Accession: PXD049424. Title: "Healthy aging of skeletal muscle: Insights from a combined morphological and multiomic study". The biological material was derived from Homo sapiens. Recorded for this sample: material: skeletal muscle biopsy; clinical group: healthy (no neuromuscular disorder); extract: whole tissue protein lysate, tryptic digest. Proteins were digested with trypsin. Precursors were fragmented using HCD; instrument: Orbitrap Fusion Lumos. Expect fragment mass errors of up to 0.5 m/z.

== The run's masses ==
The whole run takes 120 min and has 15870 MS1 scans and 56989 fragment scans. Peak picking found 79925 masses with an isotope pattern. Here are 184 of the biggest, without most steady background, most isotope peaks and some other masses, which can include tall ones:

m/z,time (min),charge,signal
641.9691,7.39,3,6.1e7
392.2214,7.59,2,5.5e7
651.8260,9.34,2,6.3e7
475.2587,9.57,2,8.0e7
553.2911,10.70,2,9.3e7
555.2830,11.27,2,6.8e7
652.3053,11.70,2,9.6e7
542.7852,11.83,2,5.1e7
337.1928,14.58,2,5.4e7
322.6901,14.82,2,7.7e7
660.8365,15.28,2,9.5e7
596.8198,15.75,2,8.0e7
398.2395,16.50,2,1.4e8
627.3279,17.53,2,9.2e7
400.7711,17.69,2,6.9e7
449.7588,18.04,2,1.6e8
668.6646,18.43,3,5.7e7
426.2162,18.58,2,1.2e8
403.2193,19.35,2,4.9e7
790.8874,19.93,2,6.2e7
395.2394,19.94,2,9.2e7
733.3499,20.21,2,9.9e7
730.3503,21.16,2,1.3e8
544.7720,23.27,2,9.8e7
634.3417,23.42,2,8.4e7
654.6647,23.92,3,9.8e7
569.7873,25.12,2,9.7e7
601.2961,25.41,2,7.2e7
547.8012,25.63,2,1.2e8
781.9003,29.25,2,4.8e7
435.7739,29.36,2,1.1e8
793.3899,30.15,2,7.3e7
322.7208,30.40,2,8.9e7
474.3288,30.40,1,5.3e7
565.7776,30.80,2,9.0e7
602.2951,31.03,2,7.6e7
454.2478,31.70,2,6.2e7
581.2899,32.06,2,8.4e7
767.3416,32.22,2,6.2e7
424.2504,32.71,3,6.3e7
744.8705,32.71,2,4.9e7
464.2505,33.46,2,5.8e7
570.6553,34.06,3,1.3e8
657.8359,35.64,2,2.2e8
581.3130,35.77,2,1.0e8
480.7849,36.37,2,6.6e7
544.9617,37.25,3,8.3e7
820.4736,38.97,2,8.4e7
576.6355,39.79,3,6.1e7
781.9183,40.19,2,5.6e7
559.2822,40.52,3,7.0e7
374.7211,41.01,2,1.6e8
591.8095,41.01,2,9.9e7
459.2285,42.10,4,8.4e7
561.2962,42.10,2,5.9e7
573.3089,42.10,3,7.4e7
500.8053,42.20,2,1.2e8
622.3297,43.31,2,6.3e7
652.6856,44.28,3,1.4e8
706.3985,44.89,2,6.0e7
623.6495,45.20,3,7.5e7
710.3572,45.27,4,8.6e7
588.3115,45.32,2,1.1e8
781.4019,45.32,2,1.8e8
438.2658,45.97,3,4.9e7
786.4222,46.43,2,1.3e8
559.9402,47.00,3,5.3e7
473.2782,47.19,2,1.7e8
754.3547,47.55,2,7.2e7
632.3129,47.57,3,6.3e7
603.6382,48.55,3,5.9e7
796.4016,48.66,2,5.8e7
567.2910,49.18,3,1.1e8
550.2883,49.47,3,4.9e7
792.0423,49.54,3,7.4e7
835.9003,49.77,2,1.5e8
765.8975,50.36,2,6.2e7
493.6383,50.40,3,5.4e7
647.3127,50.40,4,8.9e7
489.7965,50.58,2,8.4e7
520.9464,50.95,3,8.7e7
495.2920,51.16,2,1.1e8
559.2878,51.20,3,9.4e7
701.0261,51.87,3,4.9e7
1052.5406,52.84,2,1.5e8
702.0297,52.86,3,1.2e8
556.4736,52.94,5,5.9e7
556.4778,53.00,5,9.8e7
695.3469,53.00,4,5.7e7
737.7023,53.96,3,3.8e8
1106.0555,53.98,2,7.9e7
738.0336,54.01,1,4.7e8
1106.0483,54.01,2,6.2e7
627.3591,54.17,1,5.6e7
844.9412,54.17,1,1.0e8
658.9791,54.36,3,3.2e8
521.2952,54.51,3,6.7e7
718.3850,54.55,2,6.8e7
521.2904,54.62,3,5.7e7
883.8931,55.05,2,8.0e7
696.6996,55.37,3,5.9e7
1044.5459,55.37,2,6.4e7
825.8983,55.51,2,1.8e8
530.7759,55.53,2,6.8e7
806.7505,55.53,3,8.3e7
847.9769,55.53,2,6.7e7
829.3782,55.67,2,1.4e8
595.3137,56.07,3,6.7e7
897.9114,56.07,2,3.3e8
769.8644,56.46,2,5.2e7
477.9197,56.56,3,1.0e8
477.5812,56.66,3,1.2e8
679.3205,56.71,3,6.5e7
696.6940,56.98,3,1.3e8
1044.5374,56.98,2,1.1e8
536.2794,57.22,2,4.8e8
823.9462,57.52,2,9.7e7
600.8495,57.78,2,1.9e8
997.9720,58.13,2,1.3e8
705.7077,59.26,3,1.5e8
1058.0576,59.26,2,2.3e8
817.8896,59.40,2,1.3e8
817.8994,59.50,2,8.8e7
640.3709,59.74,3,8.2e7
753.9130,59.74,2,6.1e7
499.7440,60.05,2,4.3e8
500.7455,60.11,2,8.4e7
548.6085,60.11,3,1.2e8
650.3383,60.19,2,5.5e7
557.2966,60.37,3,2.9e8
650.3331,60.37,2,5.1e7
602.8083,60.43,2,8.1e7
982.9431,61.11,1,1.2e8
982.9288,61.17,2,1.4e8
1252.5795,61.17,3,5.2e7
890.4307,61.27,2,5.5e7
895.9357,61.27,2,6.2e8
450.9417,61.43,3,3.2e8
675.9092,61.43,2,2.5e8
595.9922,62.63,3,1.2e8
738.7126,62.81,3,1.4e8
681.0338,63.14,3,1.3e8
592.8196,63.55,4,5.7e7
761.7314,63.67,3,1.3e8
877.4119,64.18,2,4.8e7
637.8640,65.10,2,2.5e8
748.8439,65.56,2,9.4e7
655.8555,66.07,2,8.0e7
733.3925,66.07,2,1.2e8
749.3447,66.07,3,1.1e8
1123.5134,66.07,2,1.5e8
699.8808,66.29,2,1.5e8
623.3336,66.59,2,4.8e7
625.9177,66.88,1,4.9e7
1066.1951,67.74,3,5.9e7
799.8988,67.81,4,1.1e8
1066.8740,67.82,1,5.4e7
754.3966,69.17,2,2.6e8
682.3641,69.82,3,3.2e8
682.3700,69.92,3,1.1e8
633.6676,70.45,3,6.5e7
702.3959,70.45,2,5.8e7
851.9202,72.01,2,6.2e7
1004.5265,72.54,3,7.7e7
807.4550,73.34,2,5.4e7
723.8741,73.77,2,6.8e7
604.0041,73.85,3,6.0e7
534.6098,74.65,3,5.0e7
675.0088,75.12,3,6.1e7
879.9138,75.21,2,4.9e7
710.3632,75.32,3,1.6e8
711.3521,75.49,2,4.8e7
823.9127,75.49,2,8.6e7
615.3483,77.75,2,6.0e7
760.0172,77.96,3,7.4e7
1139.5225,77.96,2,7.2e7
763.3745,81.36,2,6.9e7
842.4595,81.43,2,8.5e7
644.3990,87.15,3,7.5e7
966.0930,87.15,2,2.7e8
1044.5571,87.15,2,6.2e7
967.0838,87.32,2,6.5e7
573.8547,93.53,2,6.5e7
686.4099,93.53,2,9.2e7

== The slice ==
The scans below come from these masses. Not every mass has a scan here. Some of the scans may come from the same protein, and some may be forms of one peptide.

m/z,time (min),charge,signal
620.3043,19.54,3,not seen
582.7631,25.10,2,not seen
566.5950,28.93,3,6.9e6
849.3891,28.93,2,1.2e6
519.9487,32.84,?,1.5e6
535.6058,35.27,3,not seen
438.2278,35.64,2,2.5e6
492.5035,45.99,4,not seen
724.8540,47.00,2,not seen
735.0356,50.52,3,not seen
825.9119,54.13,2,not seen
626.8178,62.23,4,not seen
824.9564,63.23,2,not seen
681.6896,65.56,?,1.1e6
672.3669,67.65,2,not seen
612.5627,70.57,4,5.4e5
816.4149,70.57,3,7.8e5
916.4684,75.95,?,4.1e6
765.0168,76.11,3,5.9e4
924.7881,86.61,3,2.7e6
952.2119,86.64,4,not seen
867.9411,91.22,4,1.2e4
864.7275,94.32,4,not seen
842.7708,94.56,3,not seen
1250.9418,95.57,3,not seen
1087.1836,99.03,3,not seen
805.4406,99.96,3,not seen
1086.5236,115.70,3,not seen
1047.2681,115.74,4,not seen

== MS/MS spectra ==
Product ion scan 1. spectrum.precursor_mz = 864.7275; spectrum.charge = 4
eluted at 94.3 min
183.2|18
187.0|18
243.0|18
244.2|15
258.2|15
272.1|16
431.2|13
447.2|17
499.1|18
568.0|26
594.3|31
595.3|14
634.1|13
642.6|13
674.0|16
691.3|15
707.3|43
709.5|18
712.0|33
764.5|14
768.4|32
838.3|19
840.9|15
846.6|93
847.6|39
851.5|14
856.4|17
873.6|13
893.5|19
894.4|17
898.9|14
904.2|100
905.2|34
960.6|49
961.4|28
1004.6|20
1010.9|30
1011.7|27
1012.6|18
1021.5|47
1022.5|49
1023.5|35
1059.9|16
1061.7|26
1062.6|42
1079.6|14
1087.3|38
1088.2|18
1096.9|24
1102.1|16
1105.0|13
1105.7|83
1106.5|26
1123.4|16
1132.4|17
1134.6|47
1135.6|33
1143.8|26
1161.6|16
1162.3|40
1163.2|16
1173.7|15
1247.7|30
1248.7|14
Suggested sequence: HLTEILGEQLLSTTLDGVLPTQLPSPEELRR
Assignment confidence: 0.99
Other candidates: none in contention
Assignments:
y16²⁺: 904.2
y15²⁺: 846.6
y17²⁺: 960.6
b9: 1021.5
b10: 1134.6
b6: 707.3
y12²⁺: 712.0
b10 iso1: 1135.6
y13²⁺: 768.4
b5: 594.3
b11: 1247.7
y18²⁺: 1010.9
y19²⁺: 1061.7
b10²⁺: 568.0
b8: 893.5
b8²⁺: 447.2
y21²⁺: 1161.6
y9-NH3: 1079.6
b11 iso1: 1248.7
b7: 764.5
b5 iso1: 595.3
y20²⁺: 1105.0

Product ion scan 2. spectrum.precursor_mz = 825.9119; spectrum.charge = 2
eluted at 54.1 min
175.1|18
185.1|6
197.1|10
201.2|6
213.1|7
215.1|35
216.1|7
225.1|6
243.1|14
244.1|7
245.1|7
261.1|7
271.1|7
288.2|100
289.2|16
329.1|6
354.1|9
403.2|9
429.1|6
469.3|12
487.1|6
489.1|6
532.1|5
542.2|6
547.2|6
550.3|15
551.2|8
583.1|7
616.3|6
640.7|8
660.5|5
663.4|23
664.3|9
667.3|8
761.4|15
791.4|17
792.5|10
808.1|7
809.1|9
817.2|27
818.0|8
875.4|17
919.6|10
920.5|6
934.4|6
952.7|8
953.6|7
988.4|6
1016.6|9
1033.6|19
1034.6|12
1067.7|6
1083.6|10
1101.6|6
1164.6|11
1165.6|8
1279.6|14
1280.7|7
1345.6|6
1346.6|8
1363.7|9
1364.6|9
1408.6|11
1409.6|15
Suggested sequence: ELEDMNQKLFDLR
Assignment confidence: 0.99
Other candidates: none in contention
Assignments:
y2: 288.2
a2: 215.1
parent-H2O²⁺: 817.2
y5: 663.4
y8: 1033.6
y1: 175.1
y6: 791.4
y4: 550.3
y12²⁺: 761.4
b2: 243.1
y10: 1279.6
y8 iso1: 1034.6
b4-H2O: 469.3
y9: 1164.6
y11: 1408.6
y7: 919.6
y6 iso1: 792.5
b11: 1363.7
b11 iso1: 1364.6
b3-H2O: 354.1
y8-NH3: 1016.6
y3: 403.2
y5 iso1: 664.3
b11-NH3: 1346.6
y9 iso1: 1165.6
y2-NH3: 271.1
y10 iso1: 1280.7
b4: 487.1
y7 iso1: 920.5
b11-H2O: 1345.6
b2-H2O: 225.1
b8: 988.4
b9: 1101.6

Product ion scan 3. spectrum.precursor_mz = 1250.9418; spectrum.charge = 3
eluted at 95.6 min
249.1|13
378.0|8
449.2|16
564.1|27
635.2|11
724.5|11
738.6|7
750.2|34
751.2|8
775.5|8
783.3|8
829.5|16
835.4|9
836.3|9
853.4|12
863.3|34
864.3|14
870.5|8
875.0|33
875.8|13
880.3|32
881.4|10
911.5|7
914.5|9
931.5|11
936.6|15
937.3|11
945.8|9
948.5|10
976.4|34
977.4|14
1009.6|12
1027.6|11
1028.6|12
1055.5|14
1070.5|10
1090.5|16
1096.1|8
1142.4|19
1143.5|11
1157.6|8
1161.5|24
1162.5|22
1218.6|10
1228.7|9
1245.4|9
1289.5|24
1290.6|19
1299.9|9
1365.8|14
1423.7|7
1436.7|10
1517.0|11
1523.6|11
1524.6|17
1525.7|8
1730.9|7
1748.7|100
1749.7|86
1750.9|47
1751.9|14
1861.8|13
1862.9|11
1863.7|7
Suggested sequence: (-17.03)-QHEADADLINAGKETVTILPGASFFSSDESFAMIR
Assignment confidence: 0.99
Other candidates: none in contention
Assignments:
y16: 1748.7
y16 iso1: 1749.7
b8: 863.3
b9: 976.4
b7: 750.2
y16²⁺: 875.0
b17-NH3²⁺ or b17-H2O²⁺: 880.3
b5: 564.1
y11: 1289.5
b11: 1161.5
b11 iso1: 1162.5
y10: 1142.4
y11 iso1: 1290.6
b4: 449.2
b10: 1090.5
b18-H2O²⁺: 936.6
b8 iso1: 864.3
y9: 1055.5
b9 iso1: 977.4
b2: 249.1
y17: 1861.8
y7: 853.4
y17²⁺: 931.5
y17 iso1: 1862.9
b6: 635.2
y13: 1523.6
y10 iso1: 1143.5
a9: 948.5
b12: 1218.6
y12: 1436.7
b21-NH3²⁺ or b21-H2O²⁺: 1070.5
y7-NH3: 836.3
y7-H2O: 835.4
b18²⁺: 945.8
b7 iso1: 751.2
b3: 378.0
b25³⁺: 870.5
b14²⁺: 738.6
y16-H2O: 1730.9

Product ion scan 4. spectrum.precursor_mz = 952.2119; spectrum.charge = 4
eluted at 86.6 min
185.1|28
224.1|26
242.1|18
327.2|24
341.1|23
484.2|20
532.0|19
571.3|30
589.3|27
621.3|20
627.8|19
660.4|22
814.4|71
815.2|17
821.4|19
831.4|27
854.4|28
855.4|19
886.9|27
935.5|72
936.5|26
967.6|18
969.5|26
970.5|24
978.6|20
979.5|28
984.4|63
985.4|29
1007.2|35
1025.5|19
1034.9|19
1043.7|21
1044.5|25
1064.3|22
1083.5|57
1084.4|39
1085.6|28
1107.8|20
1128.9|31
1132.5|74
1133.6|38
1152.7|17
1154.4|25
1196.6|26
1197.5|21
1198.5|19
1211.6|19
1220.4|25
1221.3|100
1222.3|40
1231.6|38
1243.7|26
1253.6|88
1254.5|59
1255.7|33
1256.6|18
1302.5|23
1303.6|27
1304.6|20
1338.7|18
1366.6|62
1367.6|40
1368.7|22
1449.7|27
Suggested sequence: VEMEDAHTAVIGLPSGLESWSFFAVYDGHAGSQVAK
Assignment confidence: 0.99
Other candidates: none in contention
Assignments:
b12: 1253.6
y11: 1132.5
y23³⁺: 814.4
b9: 984.4
b13: 1366.6
b12 iso1: 1254.5
b10: 1083.5
b13 iso1: 1367.6
b10 iso1: 1084.4
y11 iso1: 1133.6
y12: 1231.6
y21²⁺: 1128.9
b9 iso1: 985.4
y18²⁺: 979.5
y9: 854.4
y14: 1449.7
y6: 589.3
y10: 969.5
b23-H2O²⁺: 1243.7
b11: 1196.6
y13: 1302.5
y7: 660.4
b11 iso1: 1197.5
y19²⁺: 1043.7
y23-H2O²⁺: 1211.6
y9 iso1: 855.4
b12²⁺: 627.8
a13: 1338.7

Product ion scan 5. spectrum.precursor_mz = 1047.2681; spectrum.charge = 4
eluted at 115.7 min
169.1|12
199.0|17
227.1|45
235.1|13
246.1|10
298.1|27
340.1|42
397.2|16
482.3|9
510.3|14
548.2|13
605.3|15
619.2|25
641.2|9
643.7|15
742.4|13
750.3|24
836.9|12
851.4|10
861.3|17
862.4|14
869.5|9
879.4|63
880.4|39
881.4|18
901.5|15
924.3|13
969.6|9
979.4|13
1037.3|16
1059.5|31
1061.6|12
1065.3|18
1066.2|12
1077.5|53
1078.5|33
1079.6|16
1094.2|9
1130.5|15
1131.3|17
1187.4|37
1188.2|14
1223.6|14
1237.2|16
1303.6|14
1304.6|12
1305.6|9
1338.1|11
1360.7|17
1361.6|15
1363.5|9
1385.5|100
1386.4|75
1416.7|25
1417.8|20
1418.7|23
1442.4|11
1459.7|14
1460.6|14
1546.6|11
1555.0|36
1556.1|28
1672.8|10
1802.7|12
Suggested sequence: HPAELAMEPTPELPAEVLMVEVENVVHEDFQVTEEVK via the M+1 peak
Assignment confidence: 0.90
Other candidates: none in contention
Assignments:
y24²⁺: 1385.5
b8: 879.4
b10: 1077.5
b8 iso1: 880.4
y20²⁺: 1187.4
y27²⁺: 1555.0
b10 iso1: 1078.5
b10-H2O: 1059.5
b13: 1416.7
b7: 750.3
b13 iso1: 1417.8
y18²⁺: 1065.3
b8-H2O: 861.3
y11: 1360.7
y5: 605.3
y19²⁺: 1130.5
y11 iso1: 1361.6
y15²⁺: 901.5
y10: 1223.6
y12: 1459.7
b12: 1303.6
y12 iso1: 1460.6
b5 or y9²⁺: 548.2
b2: 235.1
y8: 979.4
b12 iso1: 1304.6
y14²⁺: 836.9
y14: 1672.8
y2: 246.1
b25²⁺: 1363.5

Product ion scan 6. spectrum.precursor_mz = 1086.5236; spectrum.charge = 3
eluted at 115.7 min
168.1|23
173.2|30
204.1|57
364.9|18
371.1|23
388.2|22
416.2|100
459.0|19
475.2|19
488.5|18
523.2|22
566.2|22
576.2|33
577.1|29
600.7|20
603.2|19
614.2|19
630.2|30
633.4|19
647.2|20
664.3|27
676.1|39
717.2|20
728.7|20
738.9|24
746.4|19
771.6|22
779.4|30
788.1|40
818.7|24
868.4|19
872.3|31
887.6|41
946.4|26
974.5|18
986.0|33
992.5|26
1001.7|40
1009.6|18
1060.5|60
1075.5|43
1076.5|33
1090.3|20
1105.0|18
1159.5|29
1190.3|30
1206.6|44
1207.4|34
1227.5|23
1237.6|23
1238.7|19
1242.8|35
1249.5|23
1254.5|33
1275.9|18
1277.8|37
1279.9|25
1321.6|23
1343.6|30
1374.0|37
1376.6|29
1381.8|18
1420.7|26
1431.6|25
Suggested sequence: NYDGDVQSDILAQGFGSLGLMTSVLVC(+57.02)PDGK via the M+1 peak
Assignment confidence: 0.90
Other candidates: none in contention
Assignments:
y4: 416.2
y2: 204.1
y11: 1206.6
y10: 1075.5
y10 iso1: 1076.5
y5: 576.2
y13: 1376.6
b6: 664.3
b14²⁺: 738.9
b6-NH3: 647.2
y9: 974.5

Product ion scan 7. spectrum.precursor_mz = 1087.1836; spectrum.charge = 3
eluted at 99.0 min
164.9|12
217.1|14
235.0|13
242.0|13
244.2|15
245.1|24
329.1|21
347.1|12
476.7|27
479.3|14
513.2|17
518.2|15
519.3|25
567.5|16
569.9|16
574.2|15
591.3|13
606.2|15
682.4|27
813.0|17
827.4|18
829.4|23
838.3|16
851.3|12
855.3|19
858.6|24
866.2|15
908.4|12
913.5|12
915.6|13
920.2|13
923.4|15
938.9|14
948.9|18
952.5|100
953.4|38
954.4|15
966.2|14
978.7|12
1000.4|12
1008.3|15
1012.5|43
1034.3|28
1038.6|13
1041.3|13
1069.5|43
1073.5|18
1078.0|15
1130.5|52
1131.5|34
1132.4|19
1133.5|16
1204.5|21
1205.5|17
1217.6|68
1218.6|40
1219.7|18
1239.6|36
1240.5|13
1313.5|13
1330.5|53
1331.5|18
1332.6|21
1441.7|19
Suggested sequence: MLYDQAQLAVAYSQAFQLSGDEFYSDVAK via the M+1 peak
Assignment confidence: 0.98
Other candidates: none in contention
Assignments:
y11: 1217.6
y12: 1330.5
y10: 1130.5
b18-H2O²⁺: 1012.5
y11 iso1: 1218.6
y10 iso1: 1131.5
b9: 1034.3
y6: 682.4
y5: 519.3
b2: 245.1
y7: 829.4
b11: 1204.5
y13-NH3: 1441.7
y9: 1073.5
y12 iso1: 1331.5
b15²⁺: 827.4
b11 iso1: 1205.5
y12-NH3: 1313.5

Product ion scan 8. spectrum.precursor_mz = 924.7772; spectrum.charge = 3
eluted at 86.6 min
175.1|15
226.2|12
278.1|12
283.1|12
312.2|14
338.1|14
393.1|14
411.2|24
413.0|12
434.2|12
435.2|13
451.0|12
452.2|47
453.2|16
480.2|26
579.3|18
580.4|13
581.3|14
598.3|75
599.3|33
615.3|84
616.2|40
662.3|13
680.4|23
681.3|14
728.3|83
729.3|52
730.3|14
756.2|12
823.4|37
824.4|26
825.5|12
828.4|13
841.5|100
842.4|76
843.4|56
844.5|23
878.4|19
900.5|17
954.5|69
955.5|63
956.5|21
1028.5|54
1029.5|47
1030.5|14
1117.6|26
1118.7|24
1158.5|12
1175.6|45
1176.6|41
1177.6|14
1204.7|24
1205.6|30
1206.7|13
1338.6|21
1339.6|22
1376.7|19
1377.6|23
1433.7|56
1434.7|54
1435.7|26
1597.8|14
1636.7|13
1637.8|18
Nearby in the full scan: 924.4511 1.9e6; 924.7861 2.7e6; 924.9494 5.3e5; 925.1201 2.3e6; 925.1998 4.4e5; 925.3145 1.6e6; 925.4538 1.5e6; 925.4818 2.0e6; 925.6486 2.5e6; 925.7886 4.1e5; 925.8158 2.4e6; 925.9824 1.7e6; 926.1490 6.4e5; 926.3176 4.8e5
Suggested sequence: VPVDPATYGQ(+0.98)FYGGDSYIILYNYR
Assignment confidence: 0.60
Other candidates: VPVDPATYGQFYGGDSYIILYN(+0.98)YR 0.10; VPVDPATYGQFYGGDSYIILYNYR via the M+1 peak 0.05
Assignments, taking the likeliest candidate:
y6: 841.5
y4: 615.3
y5: 728.3
y4-NH3: 598.3
y7: 954.5
y12: 1433.7
y12 iso1: 1434.7
y3: 452.2
y4 iso1: 616.2
y6-H2O: 823.4
y4-NH3 iso1: 599.3
y8: 1117.6
b4: 411.2
y9: 1204.7
y8 iso1: 1118.7
b7: 680.4
b12: 1339.6
y11: 1376.7
b6: 579.3
b9: 900.5
y3 iso1: 453.2
y1: 175.1
b4-H2O: 393.1
y2: 338.1
y3-NH3: 435.2
b16²⁺: 828.4
b11-H2O: 1158.5
b3-H2O: 278.1
y3-H2O: 434.2

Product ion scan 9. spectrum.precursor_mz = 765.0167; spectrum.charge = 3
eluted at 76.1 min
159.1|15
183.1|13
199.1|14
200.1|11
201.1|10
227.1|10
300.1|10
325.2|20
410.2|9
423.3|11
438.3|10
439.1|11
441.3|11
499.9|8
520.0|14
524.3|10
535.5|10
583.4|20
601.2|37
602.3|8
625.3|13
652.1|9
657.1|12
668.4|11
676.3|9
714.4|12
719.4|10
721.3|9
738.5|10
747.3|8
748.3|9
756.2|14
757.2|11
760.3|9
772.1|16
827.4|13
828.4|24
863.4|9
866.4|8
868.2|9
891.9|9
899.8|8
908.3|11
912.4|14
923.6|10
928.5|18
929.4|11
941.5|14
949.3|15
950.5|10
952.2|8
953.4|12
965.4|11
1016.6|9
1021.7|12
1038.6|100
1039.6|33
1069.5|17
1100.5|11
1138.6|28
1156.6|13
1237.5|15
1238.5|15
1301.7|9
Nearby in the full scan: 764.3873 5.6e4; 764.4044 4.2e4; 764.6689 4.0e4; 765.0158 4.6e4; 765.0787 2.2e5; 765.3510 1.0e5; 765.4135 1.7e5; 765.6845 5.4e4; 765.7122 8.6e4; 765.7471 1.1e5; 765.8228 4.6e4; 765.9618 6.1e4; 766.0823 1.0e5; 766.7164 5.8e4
Suggested sequence: none found

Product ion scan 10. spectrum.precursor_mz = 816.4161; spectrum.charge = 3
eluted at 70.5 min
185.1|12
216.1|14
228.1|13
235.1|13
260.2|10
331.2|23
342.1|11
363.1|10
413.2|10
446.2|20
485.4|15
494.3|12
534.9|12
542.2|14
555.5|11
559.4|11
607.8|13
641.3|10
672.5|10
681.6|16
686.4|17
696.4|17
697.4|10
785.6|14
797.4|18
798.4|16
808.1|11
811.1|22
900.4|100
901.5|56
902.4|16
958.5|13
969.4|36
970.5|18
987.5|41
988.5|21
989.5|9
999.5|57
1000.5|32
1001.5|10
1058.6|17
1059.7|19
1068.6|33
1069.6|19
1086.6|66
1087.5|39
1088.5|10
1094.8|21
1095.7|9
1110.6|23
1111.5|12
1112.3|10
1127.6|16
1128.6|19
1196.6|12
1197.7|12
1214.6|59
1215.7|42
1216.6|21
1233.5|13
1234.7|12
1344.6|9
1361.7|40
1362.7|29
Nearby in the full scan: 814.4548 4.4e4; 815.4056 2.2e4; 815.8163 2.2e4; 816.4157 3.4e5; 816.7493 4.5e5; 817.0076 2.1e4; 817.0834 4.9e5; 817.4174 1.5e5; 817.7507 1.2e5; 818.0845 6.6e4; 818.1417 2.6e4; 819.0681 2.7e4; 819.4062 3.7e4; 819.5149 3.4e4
Suggested sequence: KVNAEGSVDSVFSQVCTHLDALK
Assignment confidence: 0.99
Other candidates: none in contention
Assignments:
y8 or b9: 900.4
b11: 1086.6
y11: 1214.6
y9: 999.5
y11 iso1: 1215.7
b10: 987.5
y12: 1361.7
b11 iso1: 1087.5
b10-H2O: 969.4
y9 iso1: 1000.5
y12 iso1: 1362.7
y21²⁺ or y10-NH3: 1110.6
y3: 331.2
b21²⁺: 1094.8
b10 iso1: 988.5
y4: 446.2
y7: 797.4
b10-H2O iso1: 970.5
y6: 696.4
b7: 686.4
y10: 1127.6
y12²⁺: 681.6
b5: 542.2
b12: 1233.5
b2: 228.1
y11²⁺: 607.8
y11-H2O: 1196.6
b10²⁺: 494.3
b11-H2O²⁺: 534.9
y11-H2O iso1: 1197.7
b12 iso1: 1234.7
y5: 559.4
b3: 342.1
b4: 413.2
y2: 260.2
y12-NH3: 1344.6

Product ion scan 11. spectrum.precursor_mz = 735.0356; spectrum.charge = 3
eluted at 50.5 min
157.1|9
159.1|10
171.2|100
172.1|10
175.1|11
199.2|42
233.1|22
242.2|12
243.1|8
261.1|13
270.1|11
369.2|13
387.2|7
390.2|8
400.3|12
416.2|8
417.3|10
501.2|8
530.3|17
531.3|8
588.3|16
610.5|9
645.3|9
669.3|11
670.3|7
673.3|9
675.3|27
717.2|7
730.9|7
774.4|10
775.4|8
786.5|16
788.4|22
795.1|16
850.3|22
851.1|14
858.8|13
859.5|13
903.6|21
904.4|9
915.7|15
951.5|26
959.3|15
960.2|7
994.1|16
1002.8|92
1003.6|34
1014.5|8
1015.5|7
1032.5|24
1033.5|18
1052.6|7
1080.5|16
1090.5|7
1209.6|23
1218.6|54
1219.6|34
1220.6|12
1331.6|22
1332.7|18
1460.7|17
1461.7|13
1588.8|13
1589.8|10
Suggested sequence: VVSSLQ(+0.98)QEIWEEEDLNRK
Assignment confidence: 0.45
Other candidates: VVSSLQQ(+0.98)EIWEEEDLNRK 0.40
Assignments, taking the likeliest candidate:
a2: 171.2
y16²⁺: 1002.8
y9: 1218.6
b2: 199.2
y9 iso1: 1219.6
y8: 1032.5
y10: 1331.6
y7: 903.6
y8 iso1: 1033.5
y10 iso1: 1332.7
y4: 530.3
y11: 1460.7
y16-H2O²⁺: 994.1
y12²⁺: 795.1
y13²⁺: 859.5
y11 iso1: 1461.7
y12: 1588.8
y3-NH3: 400.3
y16³⁺: 669.3
imm(W): 159.1
y6: 774.4
y12 iso1: 1589.8
y3: 417.3
y5: 645.3
y7 iso1: 904.4
y8-H2O: 1014.5
y4 iso1: 531.3
y11²⁺: 730.9
y17²⁺: 1052.6

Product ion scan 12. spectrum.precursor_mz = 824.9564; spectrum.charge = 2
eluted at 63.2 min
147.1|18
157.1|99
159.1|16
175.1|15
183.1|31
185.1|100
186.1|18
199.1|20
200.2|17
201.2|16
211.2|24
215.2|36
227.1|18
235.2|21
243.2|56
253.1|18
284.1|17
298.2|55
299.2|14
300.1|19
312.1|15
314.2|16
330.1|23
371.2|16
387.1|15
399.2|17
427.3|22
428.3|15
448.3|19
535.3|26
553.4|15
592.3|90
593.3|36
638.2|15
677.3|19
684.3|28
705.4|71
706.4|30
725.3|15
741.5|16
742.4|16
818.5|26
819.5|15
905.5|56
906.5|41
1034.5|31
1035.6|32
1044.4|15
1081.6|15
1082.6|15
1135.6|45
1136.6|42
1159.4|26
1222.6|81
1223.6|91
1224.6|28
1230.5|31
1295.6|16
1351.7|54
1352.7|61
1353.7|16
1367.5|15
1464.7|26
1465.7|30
Suggested sequence: AILESTESLLGSTSIK
Assignment confidence: 0.99
Other candidates: none in contention
Assignments:
b2: 185.1
a2: 157.1
y6: 592.3
y12: 1222.6
y7: 705.4
y9: 905.5
y2-NH3: 243.2
b3: 298.2
y13: 1351.7
y11: 1135.6
y9 iso1: 906.5
y6 iso1: 593.3
y10: 1034.5
y7 iso1: 706.4
y5: 535.3
y8: 818.5
y14: 1464.7
y3-NH3: 330.1
b4: 427.3
y4: 448.3
y1: 147.1
a4: 399.2
y8 iso1: 819.5

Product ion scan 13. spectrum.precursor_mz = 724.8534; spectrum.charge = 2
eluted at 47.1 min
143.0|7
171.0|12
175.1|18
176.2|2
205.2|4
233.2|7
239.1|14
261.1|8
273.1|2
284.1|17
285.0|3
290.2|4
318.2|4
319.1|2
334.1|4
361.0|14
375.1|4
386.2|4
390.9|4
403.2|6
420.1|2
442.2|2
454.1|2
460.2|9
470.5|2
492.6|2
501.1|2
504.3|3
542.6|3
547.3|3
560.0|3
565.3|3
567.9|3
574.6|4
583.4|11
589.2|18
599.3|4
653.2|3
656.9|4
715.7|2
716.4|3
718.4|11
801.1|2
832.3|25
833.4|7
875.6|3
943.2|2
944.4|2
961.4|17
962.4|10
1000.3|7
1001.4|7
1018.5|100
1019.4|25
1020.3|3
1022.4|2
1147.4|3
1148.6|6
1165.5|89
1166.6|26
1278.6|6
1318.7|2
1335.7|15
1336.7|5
Suggested sequence: IGIFGENEEVADR
Assignment confidence: 0.99
Other candidates: none in contention
Assignments:
y9: 1018.5
y10: 1165.5
y10 iso1: 1166.6
y7: 832.3
y9 iso1: 1019.4
y1: 175.1
y5: 589.2
y8: 961.4
b3: 284.1
y12: 1335.7
y3: 361.0
b2: 171.0
y6: 718.4
y10²⁺: 583.4
y8 iso1: 962.4
y4: 460.2
y9-H2O: 1000.3
y7 iso1: 833.4
a2: 143.0
y11: 1278.6
a4: 403.2
y12 iso1: 1336.7
y2: 290.2
b6-H2O: 599.3
y4-H2O: 442.2
y2-NH3: 273.1

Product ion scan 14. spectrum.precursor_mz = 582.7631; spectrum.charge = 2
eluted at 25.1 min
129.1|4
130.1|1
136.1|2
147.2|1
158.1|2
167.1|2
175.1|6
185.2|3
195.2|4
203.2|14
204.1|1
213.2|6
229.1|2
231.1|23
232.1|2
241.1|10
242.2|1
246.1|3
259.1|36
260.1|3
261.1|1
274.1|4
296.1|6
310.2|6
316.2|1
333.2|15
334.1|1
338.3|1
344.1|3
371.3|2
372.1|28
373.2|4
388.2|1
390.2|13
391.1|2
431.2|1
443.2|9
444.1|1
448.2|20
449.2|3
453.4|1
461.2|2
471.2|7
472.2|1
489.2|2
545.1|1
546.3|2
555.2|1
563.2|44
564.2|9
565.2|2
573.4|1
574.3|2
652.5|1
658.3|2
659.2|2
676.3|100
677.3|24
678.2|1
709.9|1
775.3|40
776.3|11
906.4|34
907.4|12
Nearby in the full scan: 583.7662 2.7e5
Suggested sequence: EEMVLDDSAR
Assignment confidence: 0.99
Other candidates: none in contention
Assignments:
y6: 676.3
y5: 563.2
y7: 775.3
b2: 259.1
y8: 906.4
b3-H2O: 372.1
y6 iso1: 677.3
a2: 231.1
y4: 448.2
y3: 333.2
b3: 390.2
y8 iso1: 907.4
y7 iso1: 776.3
b2-H2O: 241.1
y5 iso1: 564.2
b4-H2O: 471.2
y1: 175.1
b3-H2O iso1: 373.2
y4 iso1: 449.2
y2: 246.1
y6-NH3: 659.2
y5-NH3: 546.3
y1-NH3: 158.1
b3 iso1: 391.1
b4-H2O iso1: 472.2

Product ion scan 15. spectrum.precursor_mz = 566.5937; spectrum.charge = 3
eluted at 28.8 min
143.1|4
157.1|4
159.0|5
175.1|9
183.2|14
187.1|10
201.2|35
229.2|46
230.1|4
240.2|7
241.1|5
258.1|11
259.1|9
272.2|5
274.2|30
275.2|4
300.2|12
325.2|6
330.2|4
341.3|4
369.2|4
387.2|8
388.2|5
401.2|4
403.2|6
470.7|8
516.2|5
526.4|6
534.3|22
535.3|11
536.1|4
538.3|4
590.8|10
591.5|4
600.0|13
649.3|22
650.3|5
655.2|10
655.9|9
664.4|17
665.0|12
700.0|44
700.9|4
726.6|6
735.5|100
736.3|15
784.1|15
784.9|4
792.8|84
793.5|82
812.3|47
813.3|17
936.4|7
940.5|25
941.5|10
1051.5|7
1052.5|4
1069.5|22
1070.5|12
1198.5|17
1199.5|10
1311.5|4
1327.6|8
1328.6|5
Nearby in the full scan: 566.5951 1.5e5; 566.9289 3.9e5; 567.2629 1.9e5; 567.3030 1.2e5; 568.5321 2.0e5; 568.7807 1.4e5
Suggested sequence: IDAAEEEKYDMEVR
Assignment confidence: 0.99
Other candidates: none in contention
Assignments:
y12²⁺: 735.5
y13²⁺: 792.8
y6: 812.3
b2: 229.2
y11²⁺: 700.0
a2: 201.2
y2: 274.2
y7: 940.5
y5: 649.3
y8: 1069.5
y4: 534.3
y10²⁺: 664.4
y6 iso1: 813.3
y9: 1198.5
y9²⁺: 600.0
b3: 300.2
y8 iso1: 1070.5
y9-H2O²⁺: 590.8
y7 iso1: 941.5
y9 iso1: 1199.5
y1: 175.1
y7²⁺: 470.7
y10: 1327.6
y8-H2O: 1051.5
y3: 403.2
y8-H2O²⁺: 526.4
y5²⁺: 325.2
a3: 272.2
y5 iso1: 650.3
y10 iso1: 1328.6
y1-H2O: 157.1

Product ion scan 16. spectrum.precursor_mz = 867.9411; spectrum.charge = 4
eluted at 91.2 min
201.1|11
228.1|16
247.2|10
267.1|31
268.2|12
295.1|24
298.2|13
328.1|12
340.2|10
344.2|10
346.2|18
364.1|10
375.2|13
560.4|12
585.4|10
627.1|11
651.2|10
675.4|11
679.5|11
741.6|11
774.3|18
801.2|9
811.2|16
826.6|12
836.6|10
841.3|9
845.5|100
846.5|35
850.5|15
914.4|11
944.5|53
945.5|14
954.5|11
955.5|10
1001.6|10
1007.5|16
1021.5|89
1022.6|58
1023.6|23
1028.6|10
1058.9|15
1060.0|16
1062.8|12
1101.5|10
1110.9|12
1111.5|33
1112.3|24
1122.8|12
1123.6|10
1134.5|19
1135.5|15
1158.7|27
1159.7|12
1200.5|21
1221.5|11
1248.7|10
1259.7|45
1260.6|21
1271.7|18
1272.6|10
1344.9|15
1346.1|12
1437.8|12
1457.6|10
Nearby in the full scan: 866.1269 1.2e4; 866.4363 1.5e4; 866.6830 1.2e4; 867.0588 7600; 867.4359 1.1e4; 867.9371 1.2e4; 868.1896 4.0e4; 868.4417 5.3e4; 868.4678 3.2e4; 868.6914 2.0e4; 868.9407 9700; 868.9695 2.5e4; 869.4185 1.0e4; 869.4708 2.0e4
Suggested sequence: FFLNMKPEIQPSDTSYLWHIPLSYVTEGR
Assignment confidence: 0.98
Other candidates: none in contention
Assignments:
y9: 1021.5
y9 iso1: 1022.6
y19²⁺: 1111.5
a2: 267.1
b2: 295.1
y10: 1134.5
y11: 1271.7
b13²⁺: 774.3
b8: 1007.5
y23²⁺: 1344.9
y10 iso1: 1135.5
y27³⁺: 1058.9
y18²⁺: 1062.8
y11 iso1: 1272.6
y12: 1457.6
b10: 1248.7

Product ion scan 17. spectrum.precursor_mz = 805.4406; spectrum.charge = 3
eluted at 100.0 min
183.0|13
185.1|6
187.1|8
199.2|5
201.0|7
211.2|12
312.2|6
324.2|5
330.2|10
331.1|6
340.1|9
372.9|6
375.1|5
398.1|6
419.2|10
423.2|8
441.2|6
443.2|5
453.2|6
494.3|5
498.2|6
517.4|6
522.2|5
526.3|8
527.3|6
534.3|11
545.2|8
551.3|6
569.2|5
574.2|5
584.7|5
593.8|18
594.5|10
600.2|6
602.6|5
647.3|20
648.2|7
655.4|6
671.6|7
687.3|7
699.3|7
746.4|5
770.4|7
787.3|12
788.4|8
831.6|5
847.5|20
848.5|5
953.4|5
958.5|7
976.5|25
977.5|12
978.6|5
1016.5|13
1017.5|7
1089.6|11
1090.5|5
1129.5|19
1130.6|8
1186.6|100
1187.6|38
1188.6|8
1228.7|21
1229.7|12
Suggested sequence: LSEIMEKGQLVPLETVLDMLR
Assignment confidence: 0.99
Other candidates: none in contention
Assignments:
y10: 1186.6
y10 iso1: 1187.6
y8: 976.5
b11: 1228.7
y7: 847.5
y5: 647.3
b10: 1129.5
y10²⁺: 593.8
b2-H2O: 183.0
b9: 1016.5
b11 iso1: 1229.7
y8 iso1: 977.5
y9: 1089.6
y4: 534.3
b3: 330.2
y3: 419.2
b10 iso1: 1130.6
b9 iso1: 1017.5
y8-H2O: 958.5
y5 iso1: 648.2
b3-H2O: 312.2
y6: 746.4
y7 iso1: 848.5
y5²⁺: 324.2
b4: 443.2
y9 iso1: 1090.5
b5: 574.2

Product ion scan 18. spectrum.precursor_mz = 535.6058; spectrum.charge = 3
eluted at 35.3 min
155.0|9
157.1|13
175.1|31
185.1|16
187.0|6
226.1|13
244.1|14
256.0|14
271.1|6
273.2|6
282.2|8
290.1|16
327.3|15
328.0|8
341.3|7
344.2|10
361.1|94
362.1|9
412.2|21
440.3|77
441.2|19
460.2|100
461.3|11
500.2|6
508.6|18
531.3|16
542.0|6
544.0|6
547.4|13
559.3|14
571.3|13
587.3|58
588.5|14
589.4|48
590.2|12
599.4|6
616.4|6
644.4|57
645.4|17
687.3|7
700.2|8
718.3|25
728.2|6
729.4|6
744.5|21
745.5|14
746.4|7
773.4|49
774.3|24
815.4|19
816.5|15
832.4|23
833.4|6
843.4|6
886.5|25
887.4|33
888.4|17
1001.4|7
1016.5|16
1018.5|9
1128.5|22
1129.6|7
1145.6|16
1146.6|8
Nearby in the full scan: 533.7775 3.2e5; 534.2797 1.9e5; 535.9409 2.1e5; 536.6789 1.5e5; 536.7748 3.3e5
Relative to scan 13, the neutral mass is about 156.10 Da heavier. Recurring here: that scan's y1, y2, y3, y4, y5, y6, y7 and y9. Shifted by that mass: scan 13's b2 to 327.3 (b3 here), b3 to 440.3 (b4 here).
Suggested sequence: RIGIFGENEEVADR
Assignment confidence: 0.99
Other candidates: none in contention
Assignments:
y4: 460.2
y3: 361.1
b4: 440.3
b5: 587.3
b6: 644.4
b7: 773.4
y5: 589.4
b8: 887.4
y1: 175.1
y6: 718.3
b7 iso1: 774.3
y7: 832.4
b10-NH3: 1128.5
b4 iso1: 441.2
b9²⁺: 508.6
b6 iso1: 645.4
b8 iso1: 888.4
b10: 1145.6
y2: 290.1
b9: 1016.5
b3: 327.3
y5-H2O: 571.3
y1-H2O: 157.1
y5 iso1: 590.2
y4 iso1: 461.3
y3-NH3: 344.2
y3 iso1: 362.1
y9: 1018.5
b10 iso1: 1146.6
b10-NH3 iso1: 1129.6
y9-NH3: 1001.4
y2-NH3: 273.2
y7 iso1: 833.4
a6: 616.4

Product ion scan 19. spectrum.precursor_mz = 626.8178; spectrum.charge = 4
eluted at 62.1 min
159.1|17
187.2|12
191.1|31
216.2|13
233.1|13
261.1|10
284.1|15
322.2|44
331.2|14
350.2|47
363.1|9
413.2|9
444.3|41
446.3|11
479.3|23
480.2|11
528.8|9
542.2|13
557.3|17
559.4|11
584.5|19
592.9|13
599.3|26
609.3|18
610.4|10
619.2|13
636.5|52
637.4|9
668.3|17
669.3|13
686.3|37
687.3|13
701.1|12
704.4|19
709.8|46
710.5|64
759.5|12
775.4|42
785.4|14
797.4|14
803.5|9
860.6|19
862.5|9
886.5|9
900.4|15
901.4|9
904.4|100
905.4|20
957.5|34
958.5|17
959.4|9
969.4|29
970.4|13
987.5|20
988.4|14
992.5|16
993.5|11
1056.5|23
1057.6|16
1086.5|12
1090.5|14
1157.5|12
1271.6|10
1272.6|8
Compared with scan 10, this peptide measures about 57.02 Da heavier. Shared peaks include scan 10's b5, b7, b10, b11, y3, y4, y5 and y7. Shifted by that mass, divided by the ion's charge: scan 10's y9 to 1056.5, y11 to 1271.6, y11²⁺ to 636.5, y12²⁺ to 709.8.
Suggested sequence: KVNAEGSVDSVFSQVC(+57.02)THLDALK
Assignment confidence: 0.99
Other candidates: none in contention
Assignments:
y11²⁺: 636.5
y12²⁺: 709.8
b7: 686.3
y8: 957.5
b10-H2O: 969.4
b6: 599.3
y8²⁺: 479.3
y9: 1056.5
b10: 987.5
y15²⁺: 860.6
y8 iso1: 958.5
b7-H2O: 668.3
y9 iso1: 1057.6
b9: 900.4
b8: 785.4
y7: 797.4
y3: 331.2
b10 iso1: 988.4
b5: 542.2
y10²⁺: 592.9
b7 iso1: 687.3
b11: 1086.5
y13²⁺: 759.5
y5: 559.4
y4: 446.3
y11: 1271.6
b9 iso1: 901.4
b4: 413.2
y9²⁺: 528.8
y11 iso1: 1272.6

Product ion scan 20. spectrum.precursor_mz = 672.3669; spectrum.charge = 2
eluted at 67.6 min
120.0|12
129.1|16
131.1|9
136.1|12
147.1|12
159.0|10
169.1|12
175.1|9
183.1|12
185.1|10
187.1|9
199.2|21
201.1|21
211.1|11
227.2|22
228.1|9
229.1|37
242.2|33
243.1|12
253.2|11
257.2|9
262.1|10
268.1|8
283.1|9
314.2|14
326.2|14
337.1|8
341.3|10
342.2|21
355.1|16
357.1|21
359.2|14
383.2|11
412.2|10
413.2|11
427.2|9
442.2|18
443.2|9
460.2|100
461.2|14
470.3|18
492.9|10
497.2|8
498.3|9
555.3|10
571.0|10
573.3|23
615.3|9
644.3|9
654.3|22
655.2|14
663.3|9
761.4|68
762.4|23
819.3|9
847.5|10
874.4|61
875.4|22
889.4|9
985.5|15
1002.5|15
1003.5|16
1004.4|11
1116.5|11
Suggested sequence: LDLQLGMLPTDK
Assignment confidence: 0.99
Other candidates: none in contention
Assignments:
y4: 460.2
y7: 761.4
y8: 874.4
b2: 229.1
y5: 573.3
y7 iso1: 762.4
y8 iso1: 875.4
a2: 201.1
b3: 342.2
a4 or y4-H2O: 442.2
b4: 470.3
y1-H2O: 129.1
y9: 1002.5
a3: 314.2
y4 iso1: 461.2
y1: 147.1
b2-H2O: 211.1
y5-H2O or a5: 555.3
y2: 262.1
parent-H2O²⁺: 663.3

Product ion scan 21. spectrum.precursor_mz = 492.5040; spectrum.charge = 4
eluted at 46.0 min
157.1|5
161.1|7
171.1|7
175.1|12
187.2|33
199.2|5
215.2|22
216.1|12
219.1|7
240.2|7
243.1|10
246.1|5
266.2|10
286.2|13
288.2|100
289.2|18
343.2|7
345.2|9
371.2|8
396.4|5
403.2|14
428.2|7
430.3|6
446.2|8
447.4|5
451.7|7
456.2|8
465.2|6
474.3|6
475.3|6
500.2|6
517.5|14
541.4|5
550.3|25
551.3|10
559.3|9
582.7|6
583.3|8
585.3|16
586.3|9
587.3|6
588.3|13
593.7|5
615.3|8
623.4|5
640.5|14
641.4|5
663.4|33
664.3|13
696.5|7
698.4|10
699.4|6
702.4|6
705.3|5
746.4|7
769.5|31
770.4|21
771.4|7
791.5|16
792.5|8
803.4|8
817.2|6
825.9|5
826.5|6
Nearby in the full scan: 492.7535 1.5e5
Against scan 2, the neutral mass is about 316.18 Da heavier. Recurring here: scan 2's y1, y2, y3, y4, y5 and y6. Shifted by that mass: that scan's b2 to 559.3 (b5 here), b4 to 803.4 (b7 here).
Suggested sequence: TSKELEDMNQKLFDLR
Assignment confidence: 0.99
Other candidates: none in contention
Assignments:
y2: 288.2
y5: 663.4
y4: 550.3
y6: 791.5
y3: 403.2
y10²⁺: 640.5
y8²⁺: 517.5
y5 iso1: 664.3
y1: 175.1
y4 iso1: 551.3
b5: 559.3
b6²⁺ or y8³⁺: 345.2
b4: 446.2
b7: 803.4
y6 iso1: 792.5
b4-H2O: 428.2
b2-H2O: 171.1
a2: 161.1
y1-H2O: 157.1
b5-H2O: 541.4

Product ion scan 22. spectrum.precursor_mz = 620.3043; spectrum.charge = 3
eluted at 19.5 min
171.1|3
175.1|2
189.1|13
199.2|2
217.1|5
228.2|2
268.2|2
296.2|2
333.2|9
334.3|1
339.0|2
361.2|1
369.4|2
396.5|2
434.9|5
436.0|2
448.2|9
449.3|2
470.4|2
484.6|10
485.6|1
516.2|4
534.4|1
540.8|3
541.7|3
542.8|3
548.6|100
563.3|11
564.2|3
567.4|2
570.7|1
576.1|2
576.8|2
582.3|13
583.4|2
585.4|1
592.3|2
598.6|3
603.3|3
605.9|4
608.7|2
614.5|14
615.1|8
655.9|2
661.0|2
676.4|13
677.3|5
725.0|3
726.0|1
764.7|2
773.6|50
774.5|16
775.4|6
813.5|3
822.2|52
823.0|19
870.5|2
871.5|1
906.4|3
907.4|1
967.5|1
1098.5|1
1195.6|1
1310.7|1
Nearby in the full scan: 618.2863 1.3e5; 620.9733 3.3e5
Compared with scan 14, the neutral mass is about 694.38 Da heavier. The peaks in common include scan 14's y1, y3, y4, y5, y6 and y8.
Suggested sequence: DTPPKREEMVLDDSAR
Assignment confidence: 0.99
Other candidates: none in contention
Assignments:
y14³⁺: 548.6
y14²⁺: 822.2
y13²⁺: 773.6
parent-H2O³⁺: 614.5
a2: 189.1
y15³⁺: 582.3
y6: 676.4
y5: 563.3
y4: 448.2
y3: 333.2
b2: 217.1
y5 iso1: 564.2
b9²⁺: 542.8
y12²⁺: 725.0
y8: 906.4
y1: 175.1
y11²⁺: 661.0
b2-H2O: 199.2
y4 iso1: 449.3
y8 iso1: 907.4

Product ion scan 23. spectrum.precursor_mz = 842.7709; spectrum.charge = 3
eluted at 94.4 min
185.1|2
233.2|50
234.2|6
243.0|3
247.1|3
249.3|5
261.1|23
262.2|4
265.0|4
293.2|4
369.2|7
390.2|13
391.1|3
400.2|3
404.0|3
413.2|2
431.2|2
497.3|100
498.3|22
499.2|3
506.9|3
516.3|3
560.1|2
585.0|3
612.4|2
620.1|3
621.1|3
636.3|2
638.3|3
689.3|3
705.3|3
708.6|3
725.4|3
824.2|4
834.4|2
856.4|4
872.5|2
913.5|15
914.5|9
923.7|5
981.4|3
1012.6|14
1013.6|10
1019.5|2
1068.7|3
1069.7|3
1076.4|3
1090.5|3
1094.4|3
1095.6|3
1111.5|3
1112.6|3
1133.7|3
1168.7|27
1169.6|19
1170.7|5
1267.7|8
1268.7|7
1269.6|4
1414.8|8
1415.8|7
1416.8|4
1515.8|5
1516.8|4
Suggested sequence: FLEYETDLTFVGVVGMLDPPRK
Assignment confidence: 0.99
Other candidates: none in contention
Assignments:
y4: 497.3
a2: 233.2
y11: 1168.7
b2: 261.1
y4 iso1: 498.3
y11 iso1: 1169.6
y8: 913.5
y9: 1012.6
b3: 390.2
y9 iso1: 1013.6
y8 iso1: 914.5
y12: 1267.7
y13: 1414.8
y12 iso1: 1268.7
y4²⁺: 249.3
y14: 1515.8
y7: 856.4
y14 iso1: 1516.8
y3: 400.2
b3 iso1: 391.1
y6: 725.4
y11²⁺: 585.0
y20²⁺: 1133.7
y5: 612.4
y16²⁺: 872.5

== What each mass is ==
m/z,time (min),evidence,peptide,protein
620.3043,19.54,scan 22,DTPPKREEMVLDDSAR,ATP2A1
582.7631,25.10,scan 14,EEMVLDDSAR,ATP2A1
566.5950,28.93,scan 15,IDAAEEEKYDMEVR,TNNI2
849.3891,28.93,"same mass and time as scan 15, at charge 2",IDAAEEEKYDMEVR,TNNI2
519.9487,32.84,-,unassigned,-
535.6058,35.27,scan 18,RIGIFGENEEVADR,ATP2A1
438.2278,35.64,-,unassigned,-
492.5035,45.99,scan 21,TSKELEDMNQKLFDLR,TNNI2
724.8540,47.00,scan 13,IGIFGENEEVADR,ATP2A1
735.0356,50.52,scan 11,VVSSLQ(+0.98)QEIWEEEDLNRK (site uncertain),NES
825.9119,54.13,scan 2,ELEDMNQKLFDLR,TNNI2
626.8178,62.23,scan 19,KVNAEGSVDSVFSQVC(+57.02)THLDALK,AK1
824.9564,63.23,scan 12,AILESTESLLGSTSIK,PPP1R3A
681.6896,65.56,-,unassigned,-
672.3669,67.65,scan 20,LDLQLGMLPTDK,PPP1R3A
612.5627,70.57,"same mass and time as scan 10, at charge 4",KVNAEGSVDSVFSQVCTHLDALK,AK1
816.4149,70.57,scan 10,KVNAEGSVDSVFSQVCTHLDALK,AK1
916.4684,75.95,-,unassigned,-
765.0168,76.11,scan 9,unassigned,-
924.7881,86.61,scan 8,VPVDPATYGQ(+0.98)FYGGDSYIILYNYR (uncertain),"GSN, if the peptide is right"
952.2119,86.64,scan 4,VEMEDAHTAVIGLPSGLESWSFFAVYDGHAGSQVAK,PPM1A
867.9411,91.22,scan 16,FFLNMKPEIQPSDTSYLWHIPLSYVTEGR,LNPEP
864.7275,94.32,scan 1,HLTEILGEQLLSTTLDGVLPTQLPSPEELRR,PLCD4
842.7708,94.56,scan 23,FLEYETDLTFVGVVGMLDPPRK,ATP2A1
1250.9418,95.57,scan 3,(-17.03)-QHEADADLINAGKETVTILPGASFFSSDESFAMIR,OXCT1
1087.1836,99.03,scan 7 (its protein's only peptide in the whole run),MLYDQAQLAVAYSQAFQLSGDEFYSDVAK via the M+1 peak,SPATA20 (rests on one peptide)
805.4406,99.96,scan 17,LSEIMEKGQLVPLETVLDMLR,AK1
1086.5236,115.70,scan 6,NYDGDVQSDILAQGFGSLGLMTSVLVC(+57.02)PDGK via the M+1 peak,IDH2
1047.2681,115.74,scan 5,HPAELAMEPTPELPAEVLMVEVENVVHEDFQVTEEVK via the M+1 peak,LONP1

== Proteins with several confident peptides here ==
- Scans 2, 15 and 21: 3 peptides of Troponin I, fast skeletal muscle (TNNI2, P48788). These scans cover residues 72-85 and 89-104 of its 182 residues.
- Scans 10, 17 and 19: 2 peptides of Adenylate kinase isoenzyme 1 (AK1, P00568). These scans cover residues 57-77 and 172-194 of its 194 residues.
- Scans 12 and 20: 2 peptides of Protein phosphatase 1 regulatory subunit 3A (PPP1R3A, Q16821). These scans cover residues 128-143 and 862-873 of its 1122 residues.
- Scans 13, 14, 18, 22 and 23: 5 peptides of Sarcoplasmic/endoplasmic reticulum calcium ATPase 1 (ATP2A1, O14983). These scans cover residues 568-605 and 638-651 of its 1001 residues.